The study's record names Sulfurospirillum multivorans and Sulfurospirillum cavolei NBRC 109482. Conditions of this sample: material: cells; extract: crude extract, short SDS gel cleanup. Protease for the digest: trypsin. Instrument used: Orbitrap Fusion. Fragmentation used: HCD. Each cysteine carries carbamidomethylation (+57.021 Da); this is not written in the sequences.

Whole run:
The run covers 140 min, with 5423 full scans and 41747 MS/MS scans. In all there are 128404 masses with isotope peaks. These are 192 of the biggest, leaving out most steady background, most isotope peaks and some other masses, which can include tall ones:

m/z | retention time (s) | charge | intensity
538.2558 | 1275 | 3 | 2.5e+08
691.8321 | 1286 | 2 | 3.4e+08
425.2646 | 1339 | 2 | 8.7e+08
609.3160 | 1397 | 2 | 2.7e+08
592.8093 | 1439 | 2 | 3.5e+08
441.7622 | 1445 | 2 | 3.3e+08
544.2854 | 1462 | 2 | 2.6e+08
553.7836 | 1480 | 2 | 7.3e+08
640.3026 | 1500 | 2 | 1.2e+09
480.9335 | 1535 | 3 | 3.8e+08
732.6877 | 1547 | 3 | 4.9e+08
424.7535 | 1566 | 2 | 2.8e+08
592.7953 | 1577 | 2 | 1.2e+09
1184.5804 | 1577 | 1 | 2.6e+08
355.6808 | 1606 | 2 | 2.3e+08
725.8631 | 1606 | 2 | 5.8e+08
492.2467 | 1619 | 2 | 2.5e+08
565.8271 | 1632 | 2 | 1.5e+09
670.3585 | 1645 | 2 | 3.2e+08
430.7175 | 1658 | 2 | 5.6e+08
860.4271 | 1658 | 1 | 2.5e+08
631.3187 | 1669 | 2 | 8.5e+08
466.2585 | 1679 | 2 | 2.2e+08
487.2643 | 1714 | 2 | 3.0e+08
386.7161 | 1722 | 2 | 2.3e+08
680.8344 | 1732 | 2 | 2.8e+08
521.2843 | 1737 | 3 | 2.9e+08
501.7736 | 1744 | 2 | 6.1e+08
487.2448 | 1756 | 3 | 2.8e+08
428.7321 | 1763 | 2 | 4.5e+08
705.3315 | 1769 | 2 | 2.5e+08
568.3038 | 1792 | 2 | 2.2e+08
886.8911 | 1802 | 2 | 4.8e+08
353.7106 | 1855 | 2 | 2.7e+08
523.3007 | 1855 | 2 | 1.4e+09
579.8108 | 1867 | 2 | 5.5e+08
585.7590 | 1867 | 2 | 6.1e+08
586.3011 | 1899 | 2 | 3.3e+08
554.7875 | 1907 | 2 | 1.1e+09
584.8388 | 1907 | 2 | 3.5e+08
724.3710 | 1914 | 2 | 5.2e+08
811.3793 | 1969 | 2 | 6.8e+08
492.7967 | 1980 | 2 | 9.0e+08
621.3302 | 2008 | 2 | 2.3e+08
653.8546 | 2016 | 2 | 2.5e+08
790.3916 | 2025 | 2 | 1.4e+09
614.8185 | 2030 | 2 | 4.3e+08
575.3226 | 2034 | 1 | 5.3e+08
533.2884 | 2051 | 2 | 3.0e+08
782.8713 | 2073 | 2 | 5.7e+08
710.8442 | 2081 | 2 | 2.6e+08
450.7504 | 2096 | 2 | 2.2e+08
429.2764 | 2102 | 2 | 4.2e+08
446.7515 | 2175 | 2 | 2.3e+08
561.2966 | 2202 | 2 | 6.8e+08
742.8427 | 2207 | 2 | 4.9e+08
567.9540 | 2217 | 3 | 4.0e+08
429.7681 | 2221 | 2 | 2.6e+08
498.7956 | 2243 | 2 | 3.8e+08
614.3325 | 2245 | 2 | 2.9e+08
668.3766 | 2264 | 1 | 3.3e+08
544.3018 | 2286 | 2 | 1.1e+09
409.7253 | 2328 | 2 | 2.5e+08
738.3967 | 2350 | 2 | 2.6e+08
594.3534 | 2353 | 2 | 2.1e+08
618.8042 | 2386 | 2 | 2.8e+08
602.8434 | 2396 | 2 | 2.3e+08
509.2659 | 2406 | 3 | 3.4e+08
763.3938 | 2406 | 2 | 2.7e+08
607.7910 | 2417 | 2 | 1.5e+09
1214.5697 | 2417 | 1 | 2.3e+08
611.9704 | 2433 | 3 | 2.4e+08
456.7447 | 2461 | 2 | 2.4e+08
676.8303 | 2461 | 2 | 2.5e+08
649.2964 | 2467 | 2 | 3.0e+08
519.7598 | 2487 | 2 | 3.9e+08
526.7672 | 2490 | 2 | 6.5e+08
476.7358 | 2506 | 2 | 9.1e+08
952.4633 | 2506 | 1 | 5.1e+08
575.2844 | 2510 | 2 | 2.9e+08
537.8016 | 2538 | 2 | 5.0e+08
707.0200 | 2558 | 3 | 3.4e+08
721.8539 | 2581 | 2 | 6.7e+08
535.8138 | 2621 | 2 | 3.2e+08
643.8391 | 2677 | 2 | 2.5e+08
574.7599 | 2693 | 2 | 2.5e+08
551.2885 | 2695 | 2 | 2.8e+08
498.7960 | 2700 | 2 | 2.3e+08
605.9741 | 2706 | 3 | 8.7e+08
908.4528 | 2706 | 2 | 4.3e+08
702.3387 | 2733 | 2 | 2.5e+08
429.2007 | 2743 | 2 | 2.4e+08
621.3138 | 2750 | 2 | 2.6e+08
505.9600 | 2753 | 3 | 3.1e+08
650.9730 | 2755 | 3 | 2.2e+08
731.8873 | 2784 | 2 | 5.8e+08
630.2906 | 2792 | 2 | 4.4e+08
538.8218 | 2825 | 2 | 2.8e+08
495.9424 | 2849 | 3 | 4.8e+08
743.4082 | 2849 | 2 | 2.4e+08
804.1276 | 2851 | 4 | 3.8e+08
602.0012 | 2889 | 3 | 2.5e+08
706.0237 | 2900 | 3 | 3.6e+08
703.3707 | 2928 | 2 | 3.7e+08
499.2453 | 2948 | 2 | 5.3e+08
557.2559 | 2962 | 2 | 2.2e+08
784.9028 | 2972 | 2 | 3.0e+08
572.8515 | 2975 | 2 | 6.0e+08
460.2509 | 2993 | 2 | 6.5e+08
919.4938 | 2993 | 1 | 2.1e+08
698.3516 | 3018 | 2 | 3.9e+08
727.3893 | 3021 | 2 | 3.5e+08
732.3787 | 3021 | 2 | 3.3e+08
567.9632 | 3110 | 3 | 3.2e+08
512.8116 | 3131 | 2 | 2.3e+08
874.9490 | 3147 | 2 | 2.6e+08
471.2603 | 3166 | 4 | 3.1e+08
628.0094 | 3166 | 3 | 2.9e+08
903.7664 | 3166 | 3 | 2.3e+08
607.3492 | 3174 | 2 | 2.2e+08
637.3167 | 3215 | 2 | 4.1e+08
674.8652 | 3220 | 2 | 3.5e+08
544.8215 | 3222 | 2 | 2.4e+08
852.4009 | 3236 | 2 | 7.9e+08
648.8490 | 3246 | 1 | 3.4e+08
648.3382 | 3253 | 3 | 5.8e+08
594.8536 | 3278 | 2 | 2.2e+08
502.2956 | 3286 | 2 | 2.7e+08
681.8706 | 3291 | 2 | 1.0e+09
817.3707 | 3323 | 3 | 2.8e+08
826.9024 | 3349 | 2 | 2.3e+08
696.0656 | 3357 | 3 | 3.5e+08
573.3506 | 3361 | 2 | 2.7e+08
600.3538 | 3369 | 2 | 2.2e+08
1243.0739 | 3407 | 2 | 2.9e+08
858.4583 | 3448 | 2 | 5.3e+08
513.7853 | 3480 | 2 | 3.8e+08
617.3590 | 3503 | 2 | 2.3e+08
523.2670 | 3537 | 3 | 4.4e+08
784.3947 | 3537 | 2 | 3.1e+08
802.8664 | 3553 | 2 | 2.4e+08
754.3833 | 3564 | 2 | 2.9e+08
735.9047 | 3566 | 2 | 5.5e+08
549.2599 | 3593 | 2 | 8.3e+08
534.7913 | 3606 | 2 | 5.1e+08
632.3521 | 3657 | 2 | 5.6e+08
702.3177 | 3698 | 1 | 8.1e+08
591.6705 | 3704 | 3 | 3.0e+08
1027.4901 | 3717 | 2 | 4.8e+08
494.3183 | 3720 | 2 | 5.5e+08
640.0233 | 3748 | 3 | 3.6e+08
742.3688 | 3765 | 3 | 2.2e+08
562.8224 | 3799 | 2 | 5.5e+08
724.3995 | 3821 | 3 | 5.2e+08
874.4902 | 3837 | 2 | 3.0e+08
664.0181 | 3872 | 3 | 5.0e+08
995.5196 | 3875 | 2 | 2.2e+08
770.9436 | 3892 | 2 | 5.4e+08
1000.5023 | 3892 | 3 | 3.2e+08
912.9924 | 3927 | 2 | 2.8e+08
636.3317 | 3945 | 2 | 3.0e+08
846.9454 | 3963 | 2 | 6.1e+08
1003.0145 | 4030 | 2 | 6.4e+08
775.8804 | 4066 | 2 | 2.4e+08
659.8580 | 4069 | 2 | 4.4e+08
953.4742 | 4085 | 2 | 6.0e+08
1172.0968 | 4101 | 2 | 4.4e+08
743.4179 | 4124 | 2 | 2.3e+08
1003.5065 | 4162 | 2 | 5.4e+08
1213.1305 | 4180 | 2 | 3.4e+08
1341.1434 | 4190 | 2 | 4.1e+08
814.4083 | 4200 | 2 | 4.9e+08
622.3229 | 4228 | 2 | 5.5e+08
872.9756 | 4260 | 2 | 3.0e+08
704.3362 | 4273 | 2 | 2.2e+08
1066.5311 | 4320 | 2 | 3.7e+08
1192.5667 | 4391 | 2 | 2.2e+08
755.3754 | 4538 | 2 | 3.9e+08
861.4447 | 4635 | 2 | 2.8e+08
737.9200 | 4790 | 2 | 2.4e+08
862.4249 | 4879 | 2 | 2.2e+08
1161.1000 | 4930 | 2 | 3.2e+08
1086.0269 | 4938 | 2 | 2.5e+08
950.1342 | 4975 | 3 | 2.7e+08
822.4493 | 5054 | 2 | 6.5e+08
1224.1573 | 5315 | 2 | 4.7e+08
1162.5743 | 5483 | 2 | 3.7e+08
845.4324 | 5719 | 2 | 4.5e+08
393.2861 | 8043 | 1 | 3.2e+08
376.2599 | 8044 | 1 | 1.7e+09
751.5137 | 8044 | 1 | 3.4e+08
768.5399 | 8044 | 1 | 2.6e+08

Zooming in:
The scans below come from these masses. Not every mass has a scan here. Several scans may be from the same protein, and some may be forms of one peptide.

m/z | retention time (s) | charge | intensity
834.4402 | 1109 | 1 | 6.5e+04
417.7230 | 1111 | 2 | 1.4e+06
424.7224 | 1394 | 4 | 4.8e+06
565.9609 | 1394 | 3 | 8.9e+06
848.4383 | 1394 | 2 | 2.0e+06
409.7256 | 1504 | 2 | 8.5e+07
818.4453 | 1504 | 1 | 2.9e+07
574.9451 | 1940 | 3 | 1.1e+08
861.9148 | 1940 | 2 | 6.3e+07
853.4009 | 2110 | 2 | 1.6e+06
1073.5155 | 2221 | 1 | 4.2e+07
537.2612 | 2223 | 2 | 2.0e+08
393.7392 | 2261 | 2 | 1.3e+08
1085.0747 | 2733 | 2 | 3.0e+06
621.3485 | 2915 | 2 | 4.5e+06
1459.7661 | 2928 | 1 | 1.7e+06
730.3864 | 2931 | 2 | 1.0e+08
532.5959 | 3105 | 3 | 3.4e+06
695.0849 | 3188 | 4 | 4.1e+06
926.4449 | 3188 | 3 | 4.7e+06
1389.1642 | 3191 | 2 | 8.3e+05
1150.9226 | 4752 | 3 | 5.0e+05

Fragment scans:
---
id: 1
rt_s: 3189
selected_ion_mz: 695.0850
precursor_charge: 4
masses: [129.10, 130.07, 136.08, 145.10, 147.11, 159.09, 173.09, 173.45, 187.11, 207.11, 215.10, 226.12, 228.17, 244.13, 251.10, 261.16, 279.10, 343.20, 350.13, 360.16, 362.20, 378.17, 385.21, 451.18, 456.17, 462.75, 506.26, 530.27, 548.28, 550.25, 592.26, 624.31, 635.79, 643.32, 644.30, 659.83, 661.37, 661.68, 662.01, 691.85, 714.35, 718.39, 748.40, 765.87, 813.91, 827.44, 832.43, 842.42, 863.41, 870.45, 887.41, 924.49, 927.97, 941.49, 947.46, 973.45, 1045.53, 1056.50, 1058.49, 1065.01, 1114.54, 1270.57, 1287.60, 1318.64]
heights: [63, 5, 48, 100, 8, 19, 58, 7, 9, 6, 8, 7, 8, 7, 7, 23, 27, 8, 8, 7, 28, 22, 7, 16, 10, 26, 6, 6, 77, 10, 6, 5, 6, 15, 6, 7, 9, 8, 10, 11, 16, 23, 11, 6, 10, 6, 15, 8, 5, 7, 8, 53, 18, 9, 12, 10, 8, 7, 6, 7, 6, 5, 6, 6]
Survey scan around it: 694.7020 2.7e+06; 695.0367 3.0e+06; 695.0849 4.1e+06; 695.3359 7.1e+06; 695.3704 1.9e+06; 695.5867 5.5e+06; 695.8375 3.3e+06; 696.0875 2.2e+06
Marked peaks:
145.10,a2
548.28,y4
129.10,y1-H2O
173.09,b2
136.08,immonium Y
362.20,y3
279.10,internal YD
718.39,y6
261.16,y2
378.17,internal YDV
159.09,immonium W
451.18,b4
832.43,y7
947.46,y8
456.17,internal PDQD
973.45,b17++
550.25,b5
661.37,y5
187.11,internal DV-CO
215.10,internal DV
350.13,internal AYD
147.11,y1
244.13,y2-NH3
251.10,internal YD-CO
1056.50,y18-NH3++
1065.01,y18++
1287.60,y11
644.30,y11++
635.79,y11-NH3++
530.27,y4-H2O
1058.49,y9-NH3
506.26,internal VDYK
1114.54,y19++
1270.57,y11-NH3
Best candidate: TAYDVVDYKLHNAPDQDNGIWTNK
Chance of being right: 99%
Protein: DUF3373 domain-containing protein (SMUL_3260, A0AA86ARK4)

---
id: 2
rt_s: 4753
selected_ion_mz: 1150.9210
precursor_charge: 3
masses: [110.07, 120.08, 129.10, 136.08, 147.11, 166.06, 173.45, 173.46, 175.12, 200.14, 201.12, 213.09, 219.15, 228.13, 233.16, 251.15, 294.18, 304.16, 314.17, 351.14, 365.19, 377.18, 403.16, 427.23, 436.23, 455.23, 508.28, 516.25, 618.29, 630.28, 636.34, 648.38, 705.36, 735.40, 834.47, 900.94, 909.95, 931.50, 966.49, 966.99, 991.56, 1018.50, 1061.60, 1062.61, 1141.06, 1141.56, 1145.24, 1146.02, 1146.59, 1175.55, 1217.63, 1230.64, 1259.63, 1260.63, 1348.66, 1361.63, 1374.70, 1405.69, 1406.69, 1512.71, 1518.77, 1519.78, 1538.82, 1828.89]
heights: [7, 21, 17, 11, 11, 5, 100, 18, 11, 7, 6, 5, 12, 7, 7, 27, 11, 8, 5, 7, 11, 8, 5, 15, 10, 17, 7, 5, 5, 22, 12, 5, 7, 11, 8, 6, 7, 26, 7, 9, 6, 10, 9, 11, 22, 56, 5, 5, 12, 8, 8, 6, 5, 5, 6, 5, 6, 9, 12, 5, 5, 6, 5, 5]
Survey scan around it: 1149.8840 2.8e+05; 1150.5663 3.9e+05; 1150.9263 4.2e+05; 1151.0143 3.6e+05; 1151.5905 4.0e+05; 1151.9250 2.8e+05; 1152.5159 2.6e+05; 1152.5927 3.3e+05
Marked peaks:
251.15,b2
931.50,y8
120.08,immonium F
1406.69,y13 isotope
1146.59,y10
365.19,b3
175.12,y1
436.23,b4
1405.69,y13
1175.55,b11
1217.63,y11
110.07,immonium H
1519.78,y14 isotope
900.94,b16-NH3++
1348.66,y12
648.38,y5
1361.63,b12
1518.77,y14
1259.63,b23++
Best candidate: LHNAPDQDNGIWTNKLILGMASQPADNLVFR picked at isotope +2
Chance of being right: 80%
Other contenders: LHNAPDQDNGIWTN(+0.98)KLILGMASQPADNLVFR picked at isotope +1 (prob. 10%)
Either deamidation, or the instrument picked a heavier isotope.
Protein: DUF3373 domain-containing protein (SMUL_3260, A0AA86ARK4)

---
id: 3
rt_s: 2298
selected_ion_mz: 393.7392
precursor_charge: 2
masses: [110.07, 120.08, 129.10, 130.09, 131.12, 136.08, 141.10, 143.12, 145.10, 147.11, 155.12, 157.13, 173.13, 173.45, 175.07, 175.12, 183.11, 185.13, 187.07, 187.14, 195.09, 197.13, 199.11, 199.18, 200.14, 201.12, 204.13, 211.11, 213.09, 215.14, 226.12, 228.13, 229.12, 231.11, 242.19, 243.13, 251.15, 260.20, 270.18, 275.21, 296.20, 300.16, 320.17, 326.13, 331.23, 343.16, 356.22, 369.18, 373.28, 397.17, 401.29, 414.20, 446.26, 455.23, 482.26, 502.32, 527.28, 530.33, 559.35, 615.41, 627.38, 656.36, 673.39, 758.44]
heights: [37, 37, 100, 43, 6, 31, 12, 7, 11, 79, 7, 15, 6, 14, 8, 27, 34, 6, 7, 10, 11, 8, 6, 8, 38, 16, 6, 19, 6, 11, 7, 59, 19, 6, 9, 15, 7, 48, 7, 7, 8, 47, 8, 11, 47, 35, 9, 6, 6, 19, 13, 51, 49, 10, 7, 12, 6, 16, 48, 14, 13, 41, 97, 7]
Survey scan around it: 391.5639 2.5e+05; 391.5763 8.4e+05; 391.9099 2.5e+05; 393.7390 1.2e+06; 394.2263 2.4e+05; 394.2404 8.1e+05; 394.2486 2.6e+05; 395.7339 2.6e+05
Marked peaks:
129.10,y1-H2O
673.39,y6
147.11,y1
228.13,b2
414.20,internal NIDA
446.26,y4
260.20,y2
559.35,y5
300.16,internal IDA
331.23,y3
130.09,y1-NH3
656.36,y6-NH3
200.14,a2
343.16,internal NID
211.11,b2-NH3
229.12,internal ID
201.12,internal ID-CO
157.13,internal AL-CO
242.19,y2-H2O
187.07,internal DA
185.13,internal AL
527.28,b5
Best candidate: INIDALK
Chance of being right: 80%
Other contenders: INIDAIK (prob. 15%)
The sequence fits with Ile and with Leu.
Protein: DUF3373 domain-containing protein (SMUL_3260, A0AA86ARK4)

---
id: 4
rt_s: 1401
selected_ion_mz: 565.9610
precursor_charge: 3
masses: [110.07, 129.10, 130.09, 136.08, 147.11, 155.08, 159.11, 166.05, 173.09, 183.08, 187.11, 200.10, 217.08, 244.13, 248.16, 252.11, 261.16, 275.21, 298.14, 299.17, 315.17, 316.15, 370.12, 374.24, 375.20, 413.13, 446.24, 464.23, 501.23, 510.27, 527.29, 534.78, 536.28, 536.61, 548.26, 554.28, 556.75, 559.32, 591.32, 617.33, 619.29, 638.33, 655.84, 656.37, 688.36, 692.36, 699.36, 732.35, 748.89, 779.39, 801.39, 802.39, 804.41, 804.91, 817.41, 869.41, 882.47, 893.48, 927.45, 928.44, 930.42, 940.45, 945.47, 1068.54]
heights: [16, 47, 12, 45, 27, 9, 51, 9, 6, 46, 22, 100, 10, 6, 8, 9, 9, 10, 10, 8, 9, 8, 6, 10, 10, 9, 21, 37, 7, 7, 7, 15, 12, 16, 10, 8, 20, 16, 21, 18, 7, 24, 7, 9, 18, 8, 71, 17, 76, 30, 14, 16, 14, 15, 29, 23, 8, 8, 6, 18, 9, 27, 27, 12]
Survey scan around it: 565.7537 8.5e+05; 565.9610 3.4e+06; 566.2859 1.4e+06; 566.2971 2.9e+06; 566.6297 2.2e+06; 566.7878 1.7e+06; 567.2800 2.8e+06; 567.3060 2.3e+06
Marked peaks:
200.10,b2
748.89,y14++
699.36,y13++
129.10,y1-H2O
183.08,b2-NH3
940.45,y9
147.11,y1
869.41,y8
591.32,y11++
617.33,y6
732.35,y7
110.07,immonium H
534.78,y10++
804.91,y15-NH3++ isotope
804.41,y15-NH3++
130.09,y1-NH3
1068.54,y10
217.08,internal SE
298.14,internal VSE-H2O
374.24,y3
299.17,b3
316.15,internal VSE
655.84,y12++
Best candidate: AQVSEIKAHDAGDNIK
Chance of being right: 98%
Protein: DUF3373 domain-containing protein (SMUL_3260, A0AA86ARK4)
Looks chimeric with: SVQEELANNK, charge 2, m/z 566.29; its peaks: b2 187.11, y2 261.16, b3 315.17, y3 375.20, y4 446.24, y5 559.32, y6 688.36, y7 817.41, y8 945.47

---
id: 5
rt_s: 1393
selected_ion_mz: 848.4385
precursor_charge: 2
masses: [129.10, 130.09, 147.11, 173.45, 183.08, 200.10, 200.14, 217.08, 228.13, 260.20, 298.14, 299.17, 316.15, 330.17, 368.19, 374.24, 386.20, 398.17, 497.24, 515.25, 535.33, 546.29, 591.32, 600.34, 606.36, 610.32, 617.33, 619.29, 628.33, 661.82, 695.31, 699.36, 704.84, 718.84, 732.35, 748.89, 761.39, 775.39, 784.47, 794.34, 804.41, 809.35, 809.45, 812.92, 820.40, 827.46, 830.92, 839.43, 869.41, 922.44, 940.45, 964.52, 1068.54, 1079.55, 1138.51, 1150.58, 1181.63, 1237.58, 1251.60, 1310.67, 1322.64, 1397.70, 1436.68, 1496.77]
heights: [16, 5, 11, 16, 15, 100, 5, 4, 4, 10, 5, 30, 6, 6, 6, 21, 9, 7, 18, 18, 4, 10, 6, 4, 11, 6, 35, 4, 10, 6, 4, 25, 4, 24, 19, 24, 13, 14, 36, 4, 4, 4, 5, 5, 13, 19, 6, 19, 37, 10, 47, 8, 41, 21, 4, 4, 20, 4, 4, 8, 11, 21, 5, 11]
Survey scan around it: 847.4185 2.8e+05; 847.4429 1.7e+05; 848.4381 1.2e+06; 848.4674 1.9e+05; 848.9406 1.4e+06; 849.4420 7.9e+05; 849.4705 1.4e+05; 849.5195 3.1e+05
Same neutral mass as scan 4, in a different charge state and at about the same time. The peaks in common include that scan's y6, y7, y8, y9, y10, y11++, y13++ and y14++.
Marked peaks:
200.10,b2
940.45,y9
1068.54,y10
869.41,y8
617.33,y6
299.17,b3
699.36,y13++
718.84,b14++
748.89,y14++
1397.70,y13
374.24,y3
1079.55,b10
1181.63,y11
732.35,y7
827.46,b8
839.43,parent-H2O++
515.25,b5
497.24,b5-H2O
129.10,y1-H2O
183.08,b2-NH3
775.39,b15++
1322.64,b13
147.11,y1
1496.77,y14
922.44,y9-H2O
546.29,y5
628.33,b6
260.20,y2
386.20,b4
964.52,b9
1310.67,y12
316.15,internal VSE
591.32,y11++
610.32,b6-H2O
330.17,internal SEI
368.19,b4-H2O
661.82,b13++
1436.68,b14
809.45,b8-H2O
298.14,internal VSE-H2O
812.92,y15++
200.14,internal KA
130.09,y1-NH3
217.08,internal SE
804.41,y15-NH3++
1150.58,b11
600.34,a6
228.13,internal QV
Best candidate: AQVSEIKAHDAGDNIK
Chance of being right: 99%
Protein: DUF3373 domain-containing protein (SMUL_3260, A0AA86ARK4)

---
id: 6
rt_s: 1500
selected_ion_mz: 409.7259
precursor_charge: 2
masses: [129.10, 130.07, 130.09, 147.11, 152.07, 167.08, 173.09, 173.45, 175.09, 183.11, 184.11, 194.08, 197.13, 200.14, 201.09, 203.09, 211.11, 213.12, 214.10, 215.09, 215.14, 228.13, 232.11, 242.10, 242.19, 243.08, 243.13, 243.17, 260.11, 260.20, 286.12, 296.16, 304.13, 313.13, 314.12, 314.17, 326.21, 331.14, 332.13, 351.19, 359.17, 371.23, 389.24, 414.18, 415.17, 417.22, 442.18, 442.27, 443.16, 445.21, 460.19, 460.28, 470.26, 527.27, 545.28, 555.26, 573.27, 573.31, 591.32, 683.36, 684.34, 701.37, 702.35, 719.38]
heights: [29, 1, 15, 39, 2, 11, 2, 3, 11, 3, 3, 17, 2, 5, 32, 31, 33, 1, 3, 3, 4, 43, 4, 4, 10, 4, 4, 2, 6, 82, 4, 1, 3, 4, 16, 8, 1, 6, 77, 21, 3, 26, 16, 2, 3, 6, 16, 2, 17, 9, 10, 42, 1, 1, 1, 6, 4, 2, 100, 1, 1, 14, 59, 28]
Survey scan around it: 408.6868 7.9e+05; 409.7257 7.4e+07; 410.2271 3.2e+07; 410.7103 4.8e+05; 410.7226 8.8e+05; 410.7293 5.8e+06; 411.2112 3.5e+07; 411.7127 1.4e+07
Marked peaks:
591.32,y5
260.20,y2
332.13,internal MAE
702.35,y6-NH3
228.13,b2
460.28,y4
147.11,y1
211.11,b2-NH3
201.09,internal AE
203.09,internal MA
129.10,y1-H2O
719.38,y6
371.23,y3-H2O
351.19,y6-H2O++
389.24,y3
314.12,internal MAE-H2O
130.09,y1-NH3
701.37,y6-H2O
175.09,internal MA-CO
242.19,y2-H2O
460.19,internal QMAE
445.21,internal MAEL
314.17,internal AEL
260.11,internal QM
331.14,internal QMA
200.14,a2
243.13,internal EL
232.11,internal QM-CO
215.14,internal EL-CO
359.17,b3
573.31,y5-H2O
442.27,y4-H2O
243.17,y2-NH3
173.09,internal AE-CO
296.16,y5++
Best candidate: VQMAELK
Chance of being right: 99%
Protein: DUF3373 domain-containing protein (SMUL_3260, A0AA86ARK4)

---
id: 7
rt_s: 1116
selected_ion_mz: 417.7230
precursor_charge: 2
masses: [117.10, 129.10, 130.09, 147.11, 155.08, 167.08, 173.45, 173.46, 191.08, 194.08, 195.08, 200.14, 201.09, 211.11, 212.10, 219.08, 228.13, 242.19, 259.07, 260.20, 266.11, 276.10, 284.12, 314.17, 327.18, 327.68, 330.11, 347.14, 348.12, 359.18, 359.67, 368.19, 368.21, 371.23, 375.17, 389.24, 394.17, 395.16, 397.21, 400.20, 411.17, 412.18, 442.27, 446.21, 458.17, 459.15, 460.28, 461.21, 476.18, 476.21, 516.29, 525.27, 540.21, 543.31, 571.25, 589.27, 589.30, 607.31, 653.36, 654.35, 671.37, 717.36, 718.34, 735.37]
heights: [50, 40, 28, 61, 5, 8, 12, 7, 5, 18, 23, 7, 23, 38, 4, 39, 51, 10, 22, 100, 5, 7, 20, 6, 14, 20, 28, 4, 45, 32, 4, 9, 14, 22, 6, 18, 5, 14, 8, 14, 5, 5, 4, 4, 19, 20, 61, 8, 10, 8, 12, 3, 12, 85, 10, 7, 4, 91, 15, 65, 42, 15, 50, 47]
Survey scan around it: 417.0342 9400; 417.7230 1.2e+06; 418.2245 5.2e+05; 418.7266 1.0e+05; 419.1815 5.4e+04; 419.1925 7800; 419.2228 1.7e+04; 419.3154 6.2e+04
Relative to scan 6, the neutral mass is about 15.99 Da heavier. The peaks in common include that scan's b2, y1, y2, y3 and y4. Moved by the same mass: scan 6's b3 to 375.17, y5 to 607.31, y6 to 735.37.
Marked peaks:
260.20,y2
607.31,y5
543.31,y5-CH4SO
460.28,y4
147.11,y1
228.13,b2
718.34,y6-NH3
735.37,y6
348.12,internal M(+15.99)AE
671.37,y6-CH4SO
129.10,y1-H2O
219.08,internal M(+15.99)A
211.11,b2-NH3
359.18,y6-H2O++
330.11,internal M(+15.99)AE-H2O
130.09,y1-NH3
201.09,internal AE
371.23,y3-H2O
389.24,y3
717.36,y6-H2O
476.18,internal QM(+15.99)AE
242.19,y2-H2O
368.19,y6++
461.21,internal M(+15.99)AEL
200.14,a2
276.10,internal QM(+15.99)
375.17,b3
314.17,internal AEL
191.08,internal M(+15.99)A-CO
347.14,internal QM(+15.99)A
446.21,b4
589.30,y5-H2O
359.67,y6-NH3++
442.27,y4-H2O
Best candidate: VQM(+15.99)AELK
Chance of being right: 99%
Protein: DUF3373 domain-containing protein (SMUL_3260, A0AA86ARK4)

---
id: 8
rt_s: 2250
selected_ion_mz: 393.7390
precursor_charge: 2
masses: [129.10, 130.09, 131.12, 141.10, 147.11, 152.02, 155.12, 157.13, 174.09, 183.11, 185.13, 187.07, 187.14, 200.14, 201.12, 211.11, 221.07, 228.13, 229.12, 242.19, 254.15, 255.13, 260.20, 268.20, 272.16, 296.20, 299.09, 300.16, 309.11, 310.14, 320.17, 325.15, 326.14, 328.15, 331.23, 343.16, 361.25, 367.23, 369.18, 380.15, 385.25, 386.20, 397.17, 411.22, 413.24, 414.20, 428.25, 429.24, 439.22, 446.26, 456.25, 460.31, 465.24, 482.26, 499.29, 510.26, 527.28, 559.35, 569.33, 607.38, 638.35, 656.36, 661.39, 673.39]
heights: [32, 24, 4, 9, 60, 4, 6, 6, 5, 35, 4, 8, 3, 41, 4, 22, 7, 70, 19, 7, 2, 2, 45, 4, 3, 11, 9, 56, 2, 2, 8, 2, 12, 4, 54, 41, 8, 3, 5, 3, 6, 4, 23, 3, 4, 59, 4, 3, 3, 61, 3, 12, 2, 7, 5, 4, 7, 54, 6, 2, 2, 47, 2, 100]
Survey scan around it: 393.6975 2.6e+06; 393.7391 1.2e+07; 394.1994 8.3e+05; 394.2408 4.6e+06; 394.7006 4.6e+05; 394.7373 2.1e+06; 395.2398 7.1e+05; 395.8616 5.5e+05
Marked peaks:
673.39,y6
228.13,b2
446.26,y4
147.11,y1
414.20,internal NIDA
300.16,internal IDA
559.35,y5
331.23,y3
656.36,y6-NH3
260.20,y2
200.14,a2
343.16,internal NID
129.10,y1-H2O
130.09,y1-NH3
211.11,b2-NH3
229.12,internal ID
187.07,internal DA
527.28,b5
242.19,y2-H2O
157.13,internal AL-CO
499.29,a5
201.12,internal ID-CO
510.26,b5-NH3
428.25,y4-H2O
413.24,internal IDAL
185.13,internal AL
429.24,y4-NH3
456.25,b4
439.22,b4-NH3
Best candidate: INIDALK
Chance of being right: 80%
Other contenders: INIDAIK (prob. 15%)
The sequence fits with Ile and with Leu.
Protein: DUF3373 domain-containing protein (SMUL_3260, A0AA86ARK4)

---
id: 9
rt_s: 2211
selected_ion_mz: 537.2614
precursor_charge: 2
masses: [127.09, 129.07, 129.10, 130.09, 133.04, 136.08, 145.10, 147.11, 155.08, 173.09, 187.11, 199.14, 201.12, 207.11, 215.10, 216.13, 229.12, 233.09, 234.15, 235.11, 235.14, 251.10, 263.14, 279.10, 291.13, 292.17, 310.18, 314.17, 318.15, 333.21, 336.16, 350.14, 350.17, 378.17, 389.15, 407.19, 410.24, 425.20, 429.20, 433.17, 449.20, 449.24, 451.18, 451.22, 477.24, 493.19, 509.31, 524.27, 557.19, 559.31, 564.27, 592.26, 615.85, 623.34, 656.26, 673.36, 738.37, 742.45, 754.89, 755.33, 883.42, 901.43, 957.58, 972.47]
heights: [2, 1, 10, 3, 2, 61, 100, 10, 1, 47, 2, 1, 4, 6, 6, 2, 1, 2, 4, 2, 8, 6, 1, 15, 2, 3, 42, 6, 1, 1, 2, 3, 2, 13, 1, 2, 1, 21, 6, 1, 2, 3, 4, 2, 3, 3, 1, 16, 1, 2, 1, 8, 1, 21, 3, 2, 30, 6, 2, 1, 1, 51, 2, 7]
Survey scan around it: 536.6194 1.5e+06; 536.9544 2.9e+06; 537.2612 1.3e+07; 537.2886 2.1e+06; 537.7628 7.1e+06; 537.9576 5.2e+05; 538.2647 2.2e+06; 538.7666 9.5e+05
Against scan 1, the neutral mass is about 1703.80 Da lighter. The peaks in common include scan 1's b2, b4 and y1.
Marked peaks:
145.10,a2
136.08,immonium Y
901.43,y7
173.09,b2
310.18,y2
738.37,y6
623.34,y5
425.20,y3
524.27,y4
279.10,internal YD
378.17,internal YDV
147.11,y1
129.10,y1-H2O
972.47,y8
207.11,internal AY-CO
251.10,internal YD-CO
314.17,internal DVV
429.20,internal DVVD
215.10,internal DV
451.18,b4
350.14,internal AYD
292.17,y2-H2O
130.09,y1-NH3
477.24,internal YDVV
187.11,internal DV-CO
336.16,b3
451.22,y7++
235.11,internal AY
407.19,y3-H2O
449.20,internal AYDV
433.17,b4-H2O
318.15,b3-H2O
199.14,internal VV
883.42,y7-H2O
155.08,b2-H2O
Best candidate: TAYDVVDYK
Chance of being right: 99%
Protein: DUF3373 domain-containing protein (SMUL_3260, A0AA86ARK4)

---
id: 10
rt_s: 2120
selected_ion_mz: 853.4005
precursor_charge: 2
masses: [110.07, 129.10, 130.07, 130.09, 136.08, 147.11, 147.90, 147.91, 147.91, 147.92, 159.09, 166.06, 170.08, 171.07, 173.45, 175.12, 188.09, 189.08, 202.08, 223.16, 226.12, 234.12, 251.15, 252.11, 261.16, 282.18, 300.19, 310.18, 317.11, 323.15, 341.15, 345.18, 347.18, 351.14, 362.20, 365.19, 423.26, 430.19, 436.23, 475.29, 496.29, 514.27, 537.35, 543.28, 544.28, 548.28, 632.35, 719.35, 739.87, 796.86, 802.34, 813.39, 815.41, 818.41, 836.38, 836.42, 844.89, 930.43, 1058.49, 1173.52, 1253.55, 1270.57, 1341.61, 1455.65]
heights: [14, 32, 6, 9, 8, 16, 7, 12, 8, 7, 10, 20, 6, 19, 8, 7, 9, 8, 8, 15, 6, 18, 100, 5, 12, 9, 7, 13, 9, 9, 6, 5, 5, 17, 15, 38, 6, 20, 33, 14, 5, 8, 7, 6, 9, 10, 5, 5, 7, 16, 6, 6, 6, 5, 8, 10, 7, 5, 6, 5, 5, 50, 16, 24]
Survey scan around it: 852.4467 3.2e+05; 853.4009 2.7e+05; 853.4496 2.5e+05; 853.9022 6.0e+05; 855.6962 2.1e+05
Compared with scan 1, the neutral mass is about 1071.52 Da lighter. Shared peaks include that scan's y1, y2, y3 and y4.
Marked peaks:
251.15,b2
1270.57,y11
365.19,b3
436.23,b4
129.10,y1-H2O
1455.65,y13
1341.61,y12
796.86,y14++
147.11,y1
223.16,a2
362.20,y3
110.07,immonium H
261.16,y2
548.28,y4
159.09,immonium W
130.09,y1-NH3
323.15,internal HNA
844.89,parent-NH3++
1058.49,y9
815.41,y7
341.15,internal PDQ
1173.52,y10
1253.55,y11-NH3
252.11,internal HN
930.43,y8
347.18,b3-H2O
345.18,y3-NH3
Best candidate: LHNAPDQDN(-17.03)GIWTNK
Chance of being right: 70%
Other contenders: anything else (prob. 30%)
Protein: DUF3373 domain-containing protein (SMUL_3260, A0AA86ARK4), if the peptide is right

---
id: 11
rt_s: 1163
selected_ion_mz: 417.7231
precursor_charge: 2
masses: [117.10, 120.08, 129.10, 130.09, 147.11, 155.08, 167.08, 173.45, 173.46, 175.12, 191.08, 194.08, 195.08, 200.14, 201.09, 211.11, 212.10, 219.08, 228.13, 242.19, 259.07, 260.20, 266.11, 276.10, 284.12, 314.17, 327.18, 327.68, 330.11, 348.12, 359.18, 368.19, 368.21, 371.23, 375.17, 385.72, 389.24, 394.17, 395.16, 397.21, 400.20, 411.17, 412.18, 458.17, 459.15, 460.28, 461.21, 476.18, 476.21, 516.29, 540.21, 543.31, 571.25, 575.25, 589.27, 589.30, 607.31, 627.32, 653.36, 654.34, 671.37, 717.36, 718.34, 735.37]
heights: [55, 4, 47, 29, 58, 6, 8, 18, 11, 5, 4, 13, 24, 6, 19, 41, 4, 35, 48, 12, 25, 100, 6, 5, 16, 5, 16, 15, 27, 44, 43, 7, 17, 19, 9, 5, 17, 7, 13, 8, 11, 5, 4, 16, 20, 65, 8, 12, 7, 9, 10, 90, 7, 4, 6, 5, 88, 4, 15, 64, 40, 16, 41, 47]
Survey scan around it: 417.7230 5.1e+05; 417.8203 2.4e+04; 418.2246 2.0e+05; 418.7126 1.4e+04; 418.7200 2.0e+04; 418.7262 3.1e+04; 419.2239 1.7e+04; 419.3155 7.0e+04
The same precursor as scan 7. Shared peaks include scan 7's b3, y1, y2, y3, y4, y5, y6 and y6++.
Marked peaks:
260.20,y2
543.31,y5-CH4SO
607.31,y5
460.28,y4
147.11,y1
228.13,b2
735.37,y6
129.10,y1-H2O
348.12,internal M(+15.99)AE
359.18,y6-H2O++
211.11,b2-NH3
718.34,y6-NH3
671.37,y6-CH4SO
219.08,internal M(+15.99)A
130.09,y1-NH3
330.11,internal M(+15.99)AE-H2O
201.09,internal AE
371.23,y3-H2O
389.24,y3
717.36,y6-H2O
242.19,y2-H2O
476.18,internal QM(+15.99)AE
375.17,b3
461.21,internal M(+15.99)AEL
368.19,y6++
200.14,a2
276.10,internal QM(+15.99)
589.30,y5-H2O
314.17,internal AEL
385.72,parent-CH4SO++
575.25,b5
191.08,internal M(+15.99)A-CO
Best candidate: VQM(+15.99)AELK
Chance of being right: 99%
Protein: DUF3373 domain-containing protein (SMUL_3260, A0AA86ARK4)

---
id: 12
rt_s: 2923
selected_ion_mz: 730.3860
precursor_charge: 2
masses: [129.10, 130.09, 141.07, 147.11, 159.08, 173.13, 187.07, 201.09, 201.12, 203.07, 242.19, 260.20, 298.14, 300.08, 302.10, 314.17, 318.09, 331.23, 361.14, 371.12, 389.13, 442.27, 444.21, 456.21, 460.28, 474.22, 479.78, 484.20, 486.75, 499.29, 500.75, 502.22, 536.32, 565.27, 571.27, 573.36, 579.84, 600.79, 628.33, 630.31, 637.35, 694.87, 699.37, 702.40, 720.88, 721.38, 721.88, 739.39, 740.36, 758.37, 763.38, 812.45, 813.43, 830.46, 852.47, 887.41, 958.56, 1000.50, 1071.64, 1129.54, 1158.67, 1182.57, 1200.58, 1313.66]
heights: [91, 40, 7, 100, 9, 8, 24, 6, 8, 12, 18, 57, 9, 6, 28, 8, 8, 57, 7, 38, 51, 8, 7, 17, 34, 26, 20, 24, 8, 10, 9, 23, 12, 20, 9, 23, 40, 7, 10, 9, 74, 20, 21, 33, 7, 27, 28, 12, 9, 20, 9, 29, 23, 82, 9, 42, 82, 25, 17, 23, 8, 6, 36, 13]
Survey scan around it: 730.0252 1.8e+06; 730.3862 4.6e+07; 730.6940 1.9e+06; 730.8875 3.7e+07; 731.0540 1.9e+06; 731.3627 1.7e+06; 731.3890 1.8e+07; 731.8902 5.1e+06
Marked peaks:
147.11,y1
129.10,y1-H2O
958.56,y8
830.46,y7
637.35,y11++
331.23,y3
260.20,y2
389.13,b4
887.41,b8
130.09,y1-NH3
579.84,y10++
371.12,b4-H2O
1200.58,b11
460.28,y4
702.40,y6
812.45,y7-H2O
302.10,b3
721.88,parent-NH3++
721.38,parent-H2O++
474.22,a5
1000.50,b9
484.20,b5-H2O
187.07,b2
502.22,b5
813.43,y7-NH3
573.36,y5
1129.54,b10
565.27,b10++
694.87,y12++
758.37,b7
479.78,y8++
242.19,y2-H2O
1071.64,y9
1313.66,b12
203.07,internal DS
536.32,y9++
499.29,internal LKQE
500.75,b9++
159.08,a2
630.31,b6
740.36,b7-H2O
173.13,internal SL-CO
318.09,internal DDS
201.12,internal SL
442.27,y4-H2O
1158.67,y10
314.17,internal IEA
444.21,b8++
600.79,b11++
361.14,a4
1182.57,b11-H2O
201.09,internal EA
300.08,internal DDS-H2O
Best candidate: ADDSLKQEIEALK
Chance of being right: 99%
Protein: DUF3373 domain-containing protein (SMUL_3260, A0AA86ARK4)

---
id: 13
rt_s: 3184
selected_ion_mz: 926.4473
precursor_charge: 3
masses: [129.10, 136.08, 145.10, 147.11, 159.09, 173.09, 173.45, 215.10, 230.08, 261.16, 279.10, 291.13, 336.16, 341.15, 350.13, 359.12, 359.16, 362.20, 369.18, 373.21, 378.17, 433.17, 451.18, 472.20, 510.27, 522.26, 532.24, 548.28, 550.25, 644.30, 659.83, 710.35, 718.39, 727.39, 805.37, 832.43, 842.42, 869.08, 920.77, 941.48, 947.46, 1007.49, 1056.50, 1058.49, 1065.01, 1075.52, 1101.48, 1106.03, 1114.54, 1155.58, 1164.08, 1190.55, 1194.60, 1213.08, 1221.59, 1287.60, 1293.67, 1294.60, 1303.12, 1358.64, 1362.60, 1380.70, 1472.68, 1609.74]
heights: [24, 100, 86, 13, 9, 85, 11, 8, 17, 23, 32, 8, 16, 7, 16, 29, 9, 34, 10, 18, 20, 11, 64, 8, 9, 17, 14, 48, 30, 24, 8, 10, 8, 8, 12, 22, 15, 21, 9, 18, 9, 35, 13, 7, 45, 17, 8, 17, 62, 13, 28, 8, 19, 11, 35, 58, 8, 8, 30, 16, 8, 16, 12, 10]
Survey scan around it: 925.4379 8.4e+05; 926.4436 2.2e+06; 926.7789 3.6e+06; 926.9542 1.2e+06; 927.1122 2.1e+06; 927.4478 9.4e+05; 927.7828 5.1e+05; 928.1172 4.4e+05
The same neutral mass as scan 1, at another charge and at about the same time. The peaks in common include scan 1's y4, y6, y7, y8, y11, y11++, y18++ and y19++.
Marked peaks:
136.08,immonium Y
145.10,a2
173.09,b2
451.18,b4
1114.54,y19++
1287.60,y11
548.28,y4
1065.01,y18++
1007.49,y17++
1221.59,y21++
362.20,y3
279.10,internal YD
1303.12,y22++
550.25,b5
359.12,internal DQD
1164.08,y20++
129.10,y1-H2O
644.30,y11++
261.16,y2
832.43,y7
869.08,y22+++
378.17,internal YDV
230.08,internal DN
522.26,a5
1106.03,y19-NH3++
1075.52,y9
336.16,b3
1358.64,y12
350.13,internal AYD
532.24,b5-H2O
1056.50,y18-NH3++
147.11,y1
805.37,y14++
1472.68,y13
433.17,b4-H2O
1213.08,y21-NH3++
1609.74,y14
710.35,b12++
159.09,immonium W
947.46,y8
920.77,parent-NH3+++
1190.55,y10
1294.60,y22-NH3++
215.10,internal DV
718.39,y6
341.15,internal PDQ
1058.49,y9-NH3
Best candidate: TAYDVVDYKLHNAPDQDNGIWTNK
Chance of being right: 99%
Protein: DUF3373 domain-containing protein (SMUL_3260, A0AA86ARK4)

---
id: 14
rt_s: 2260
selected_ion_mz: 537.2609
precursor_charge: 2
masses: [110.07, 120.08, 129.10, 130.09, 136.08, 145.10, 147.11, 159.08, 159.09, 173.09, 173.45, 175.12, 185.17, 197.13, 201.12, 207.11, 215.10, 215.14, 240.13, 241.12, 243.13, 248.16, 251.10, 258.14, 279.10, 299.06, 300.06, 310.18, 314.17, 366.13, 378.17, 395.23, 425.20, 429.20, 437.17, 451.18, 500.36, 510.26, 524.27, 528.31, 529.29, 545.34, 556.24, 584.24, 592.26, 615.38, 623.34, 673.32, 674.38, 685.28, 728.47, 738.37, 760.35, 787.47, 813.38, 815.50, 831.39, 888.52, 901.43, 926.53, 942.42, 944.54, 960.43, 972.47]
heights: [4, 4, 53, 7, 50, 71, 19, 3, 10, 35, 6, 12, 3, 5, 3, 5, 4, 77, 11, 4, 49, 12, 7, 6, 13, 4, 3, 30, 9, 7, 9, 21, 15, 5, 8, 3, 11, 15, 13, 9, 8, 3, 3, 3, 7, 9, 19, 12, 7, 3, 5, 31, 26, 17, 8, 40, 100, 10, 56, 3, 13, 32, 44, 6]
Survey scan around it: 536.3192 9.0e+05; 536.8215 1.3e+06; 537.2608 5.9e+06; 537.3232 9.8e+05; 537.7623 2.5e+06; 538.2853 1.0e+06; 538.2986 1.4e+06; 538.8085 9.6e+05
The same precursor as scan 9. Shared peaks include scan 9's y1, y2, y3, y4, y5, y6, y7 and y8.
Marked peaks:
145.10,a2
901.43,y7
129.10,y1-H2O
136.08,immonium Y
173.09,b2
738.37,y6
310.18,y2
623.34,y5
147.11,y1
425.20,y3
524.27,y4
378.17,internal YDV
130.09,y1-NH3
972.47,y8
429.20,internal DVVD
451.18,b4
Best candidate: TAYDVVDYK
Chance of being right: 99%
Protein: DUF3373 domain-containing protein (SMUL_3260, A0AA86ARK4)
Looks chimeric with: IEASYDFTK, charge 2, m/z 537.26; its peaks: b2 243.13, y2 248.16, b3 314.17, y3 395.23, y4 510.26, y5 673.32, y6 760.35, y7 831.39, y8 960.43

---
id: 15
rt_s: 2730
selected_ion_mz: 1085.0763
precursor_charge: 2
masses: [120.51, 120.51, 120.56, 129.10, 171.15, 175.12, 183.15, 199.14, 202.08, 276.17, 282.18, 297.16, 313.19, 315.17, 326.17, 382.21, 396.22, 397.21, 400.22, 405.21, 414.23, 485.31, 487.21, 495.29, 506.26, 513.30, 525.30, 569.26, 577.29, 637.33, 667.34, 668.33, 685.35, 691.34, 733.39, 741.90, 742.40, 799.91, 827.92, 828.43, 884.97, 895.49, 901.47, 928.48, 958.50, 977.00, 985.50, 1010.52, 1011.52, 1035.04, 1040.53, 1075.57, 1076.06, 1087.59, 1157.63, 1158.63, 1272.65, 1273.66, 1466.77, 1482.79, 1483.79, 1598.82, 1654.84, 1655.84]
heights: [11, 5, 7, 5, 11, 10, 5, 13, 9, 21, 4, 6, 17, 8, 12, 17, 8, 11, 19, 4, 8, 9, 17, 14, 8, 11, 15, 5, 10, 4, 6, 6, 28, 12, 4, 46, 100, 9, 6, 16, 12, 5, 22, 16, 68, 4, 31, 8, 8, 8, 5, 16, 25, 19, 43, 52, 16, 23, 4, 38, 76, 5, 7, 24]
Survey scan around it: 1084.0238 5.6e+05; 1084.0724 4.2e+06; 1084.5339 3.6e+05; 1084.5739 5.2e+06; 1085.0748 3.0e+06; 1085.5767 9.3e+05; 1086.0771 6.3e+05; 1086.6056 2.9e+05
Marked peaks: none
Best candidate: unidentified
Part of the spectrum fits: VVNSLGDPIDAKGPINATETR, charge 2, m/z 1084.07; its peaks: y1 175.12, b2 199.14, y2 276.17, b3 313.19, b4 400.22, y3 405.21, y4 506.26, b5 513.30, y5 577.29, b7 685.35, y6 691.34, b9 895.49, y8 901.47, y9 958.50, b10 1010.52, y11 1157.63, y12 1272.65, y14 1482.79, y16 1654.84

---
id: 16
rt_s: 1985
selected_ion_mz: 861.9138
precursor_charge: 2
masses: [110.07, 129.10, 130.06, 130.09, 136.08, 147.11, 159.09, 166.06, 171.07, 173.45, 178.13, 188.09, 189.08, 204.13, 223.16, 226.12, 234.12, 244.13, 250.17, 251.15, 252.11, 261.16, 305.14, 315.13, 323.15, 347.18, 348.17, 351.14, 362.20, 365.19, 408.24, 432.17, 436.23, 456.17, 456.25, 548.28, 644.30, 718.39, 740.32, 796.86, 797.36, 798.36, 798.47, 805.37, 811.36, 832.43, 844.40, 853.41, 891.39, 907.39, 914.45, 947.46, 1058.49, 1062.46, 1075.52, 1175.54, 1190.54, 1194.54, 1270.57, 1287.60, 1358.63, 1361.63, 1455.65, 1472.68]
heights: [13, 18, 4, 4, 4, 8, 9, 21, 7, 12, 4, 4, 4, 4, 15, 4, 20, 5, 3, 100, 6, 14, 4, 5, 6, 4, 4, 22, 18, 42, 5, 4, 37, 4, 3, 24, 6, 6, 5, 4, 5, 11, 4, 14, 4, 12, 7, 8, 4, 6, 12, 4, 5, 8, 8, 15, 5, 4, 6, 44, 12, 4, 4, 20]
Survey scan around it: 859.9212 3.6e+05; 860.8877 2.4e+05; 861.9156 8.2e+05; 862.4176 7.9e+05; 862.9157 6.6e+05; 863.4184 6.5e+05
Against scan 1, the neutral mass is about 1054.50 Da lighter. Shared peaks include scan 1's y2, y3, y4, y6, y7, y8, y11 and y11++.
Marked peaks:
251.15,b2
1287.60,y11
365.19,b3
436.23,b4
548.28,y4
1472.68,y13
129.10,y1-H2O
362.20,y3
223.16,a2
1175.54,b11
805.37,y14++
261.16,y2
110.07,immonium H
832.43,y7
1358.63,y12
159.09,immonium W
853.41,parent-NH3++
1075.52,y9
1062.46,b10
147.11,y1
323.15,internal HNA
252.11,internal HN
718.39,y6
1270.57,y11-NH3
644.30,y11++
1058.49,y9-NH3
408.24,a4
244.13,y2-NH3
1190.54,y10
797.36,y14-NH3++ isotope
1455.65,y13-NH3
347.18,b3-H2O
348.17,b3-NH3
1361.63,b12
456.17,internal PDQD
130.09,y1-NH3
891.39,b8
947.46,y8
796.86,y14-NH3++
Best candidate: LHNAPDQDNGIWTNK
Chance of being right: 99%
Protein: DUF3373 domain-containing protein (SMUL_3260, A0AA86ARK4)

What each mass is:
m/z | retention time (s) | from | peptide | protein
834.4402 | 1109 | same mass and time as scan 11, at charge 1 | VQM(+15.99)AELK | DUF3373 domain-containing protein (A0AA86ARK4)
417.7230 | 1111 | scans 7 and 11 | VQM(+15.99)AELK | DUF3373 domain-containing protein (A0AA86ARK4)
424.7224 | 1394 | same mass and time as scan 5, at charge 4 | AQVSEIKAHDAGDNIK | DUF3373 domain-containing protein (A0AA86ARK4)
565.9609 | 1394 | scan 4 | AQVSEIKAHDAGDNIK | DUF3373 domain-containing protein (A0AA86ARK4)
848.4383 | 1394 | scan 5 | AQVSEIKAHDAGDNIK | DUF3373 domain-containing protein (A0AA86ARK4)
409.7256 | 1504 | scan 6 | VQMAELK | DUF3373 domain-containing protein (A0AA86ARK4)
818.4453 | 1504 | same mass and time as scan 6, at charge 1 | VQMAELK | DUF3373 domain-containing protein (A0AA86ARK4)
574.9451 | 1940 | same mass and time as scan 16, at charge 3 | LHNAPDQDNGIWTNK | DUF3373 domain-containing protein (A0AA86ARK4)
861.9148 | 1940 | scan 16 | LHNAPDQDNGIWTNK | DUF3373 domain-containing protein (A0AA86ARK4)
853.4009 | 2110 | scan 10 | LHNAPDQDN(-17.03)GIWTNK (uncertain) | DUF3373 domain-containing protein (A0AA86ARK4), if the peptide is right
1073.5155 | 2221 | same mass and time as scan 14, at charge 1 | TAYDVVDYK | DUF3373 domain-containing protein (A0AA86ARK4)
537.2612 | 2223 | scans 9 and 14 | TAYDVVDYK | DUF3373 domain-containing protein (A0AA86ARK4)
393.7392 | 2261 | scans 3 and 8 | INIDALK (I or L uncertain) | DUF3373 domain-containing protein (A0AA86ARK4)
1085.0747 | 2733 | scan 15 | not assigned | -
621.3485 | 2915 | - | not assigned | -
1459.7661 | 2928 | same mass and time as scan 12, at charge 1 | ADDSLKQEIEALK | DUF3373 domain-containing protein (A0AA86ARK4)
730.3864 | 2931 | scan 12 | ADDSLKQEIEALK | DUF3373 domain-containing protein (A0AA86ARK4)
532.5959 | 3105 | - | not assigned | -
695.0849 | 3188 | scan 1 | TAYDVVDYKLHNAPDQDNGIWTNK | DUF3373 domain-containing protein (A0AA86ARK4)
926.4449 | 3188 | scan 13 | TAYDVVDYKLHNAPDQDNGIWTNK | DUF3373 domain-containing protein (A0AA86ARK4)
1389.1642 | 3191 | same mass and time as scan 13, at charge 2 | TAYDVVDYKLHNAPDQDNGIWTNK | DUF3373 domain-containing protein (A0AA86ARK4)
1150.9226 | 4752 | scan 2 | LHNAPDQDNGIWTNKLILGMASQPADNLVFR picked at isotope +2 (uncertain) | DUF3373 domain-containing protein (A0AA86ARK4)

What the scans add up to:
- Scans 1, 2, 3, 4, 5, 6, 7, 8, 9, 11, 12, 13, 14 and 16: 8 peptides of DUF3373 domain-containing protein (SMUL_3260, A0AA86ARK4). These scans cover residues 20-39, 45-67 and 74-113 of its 493 residues. Scan 10 may belong here too.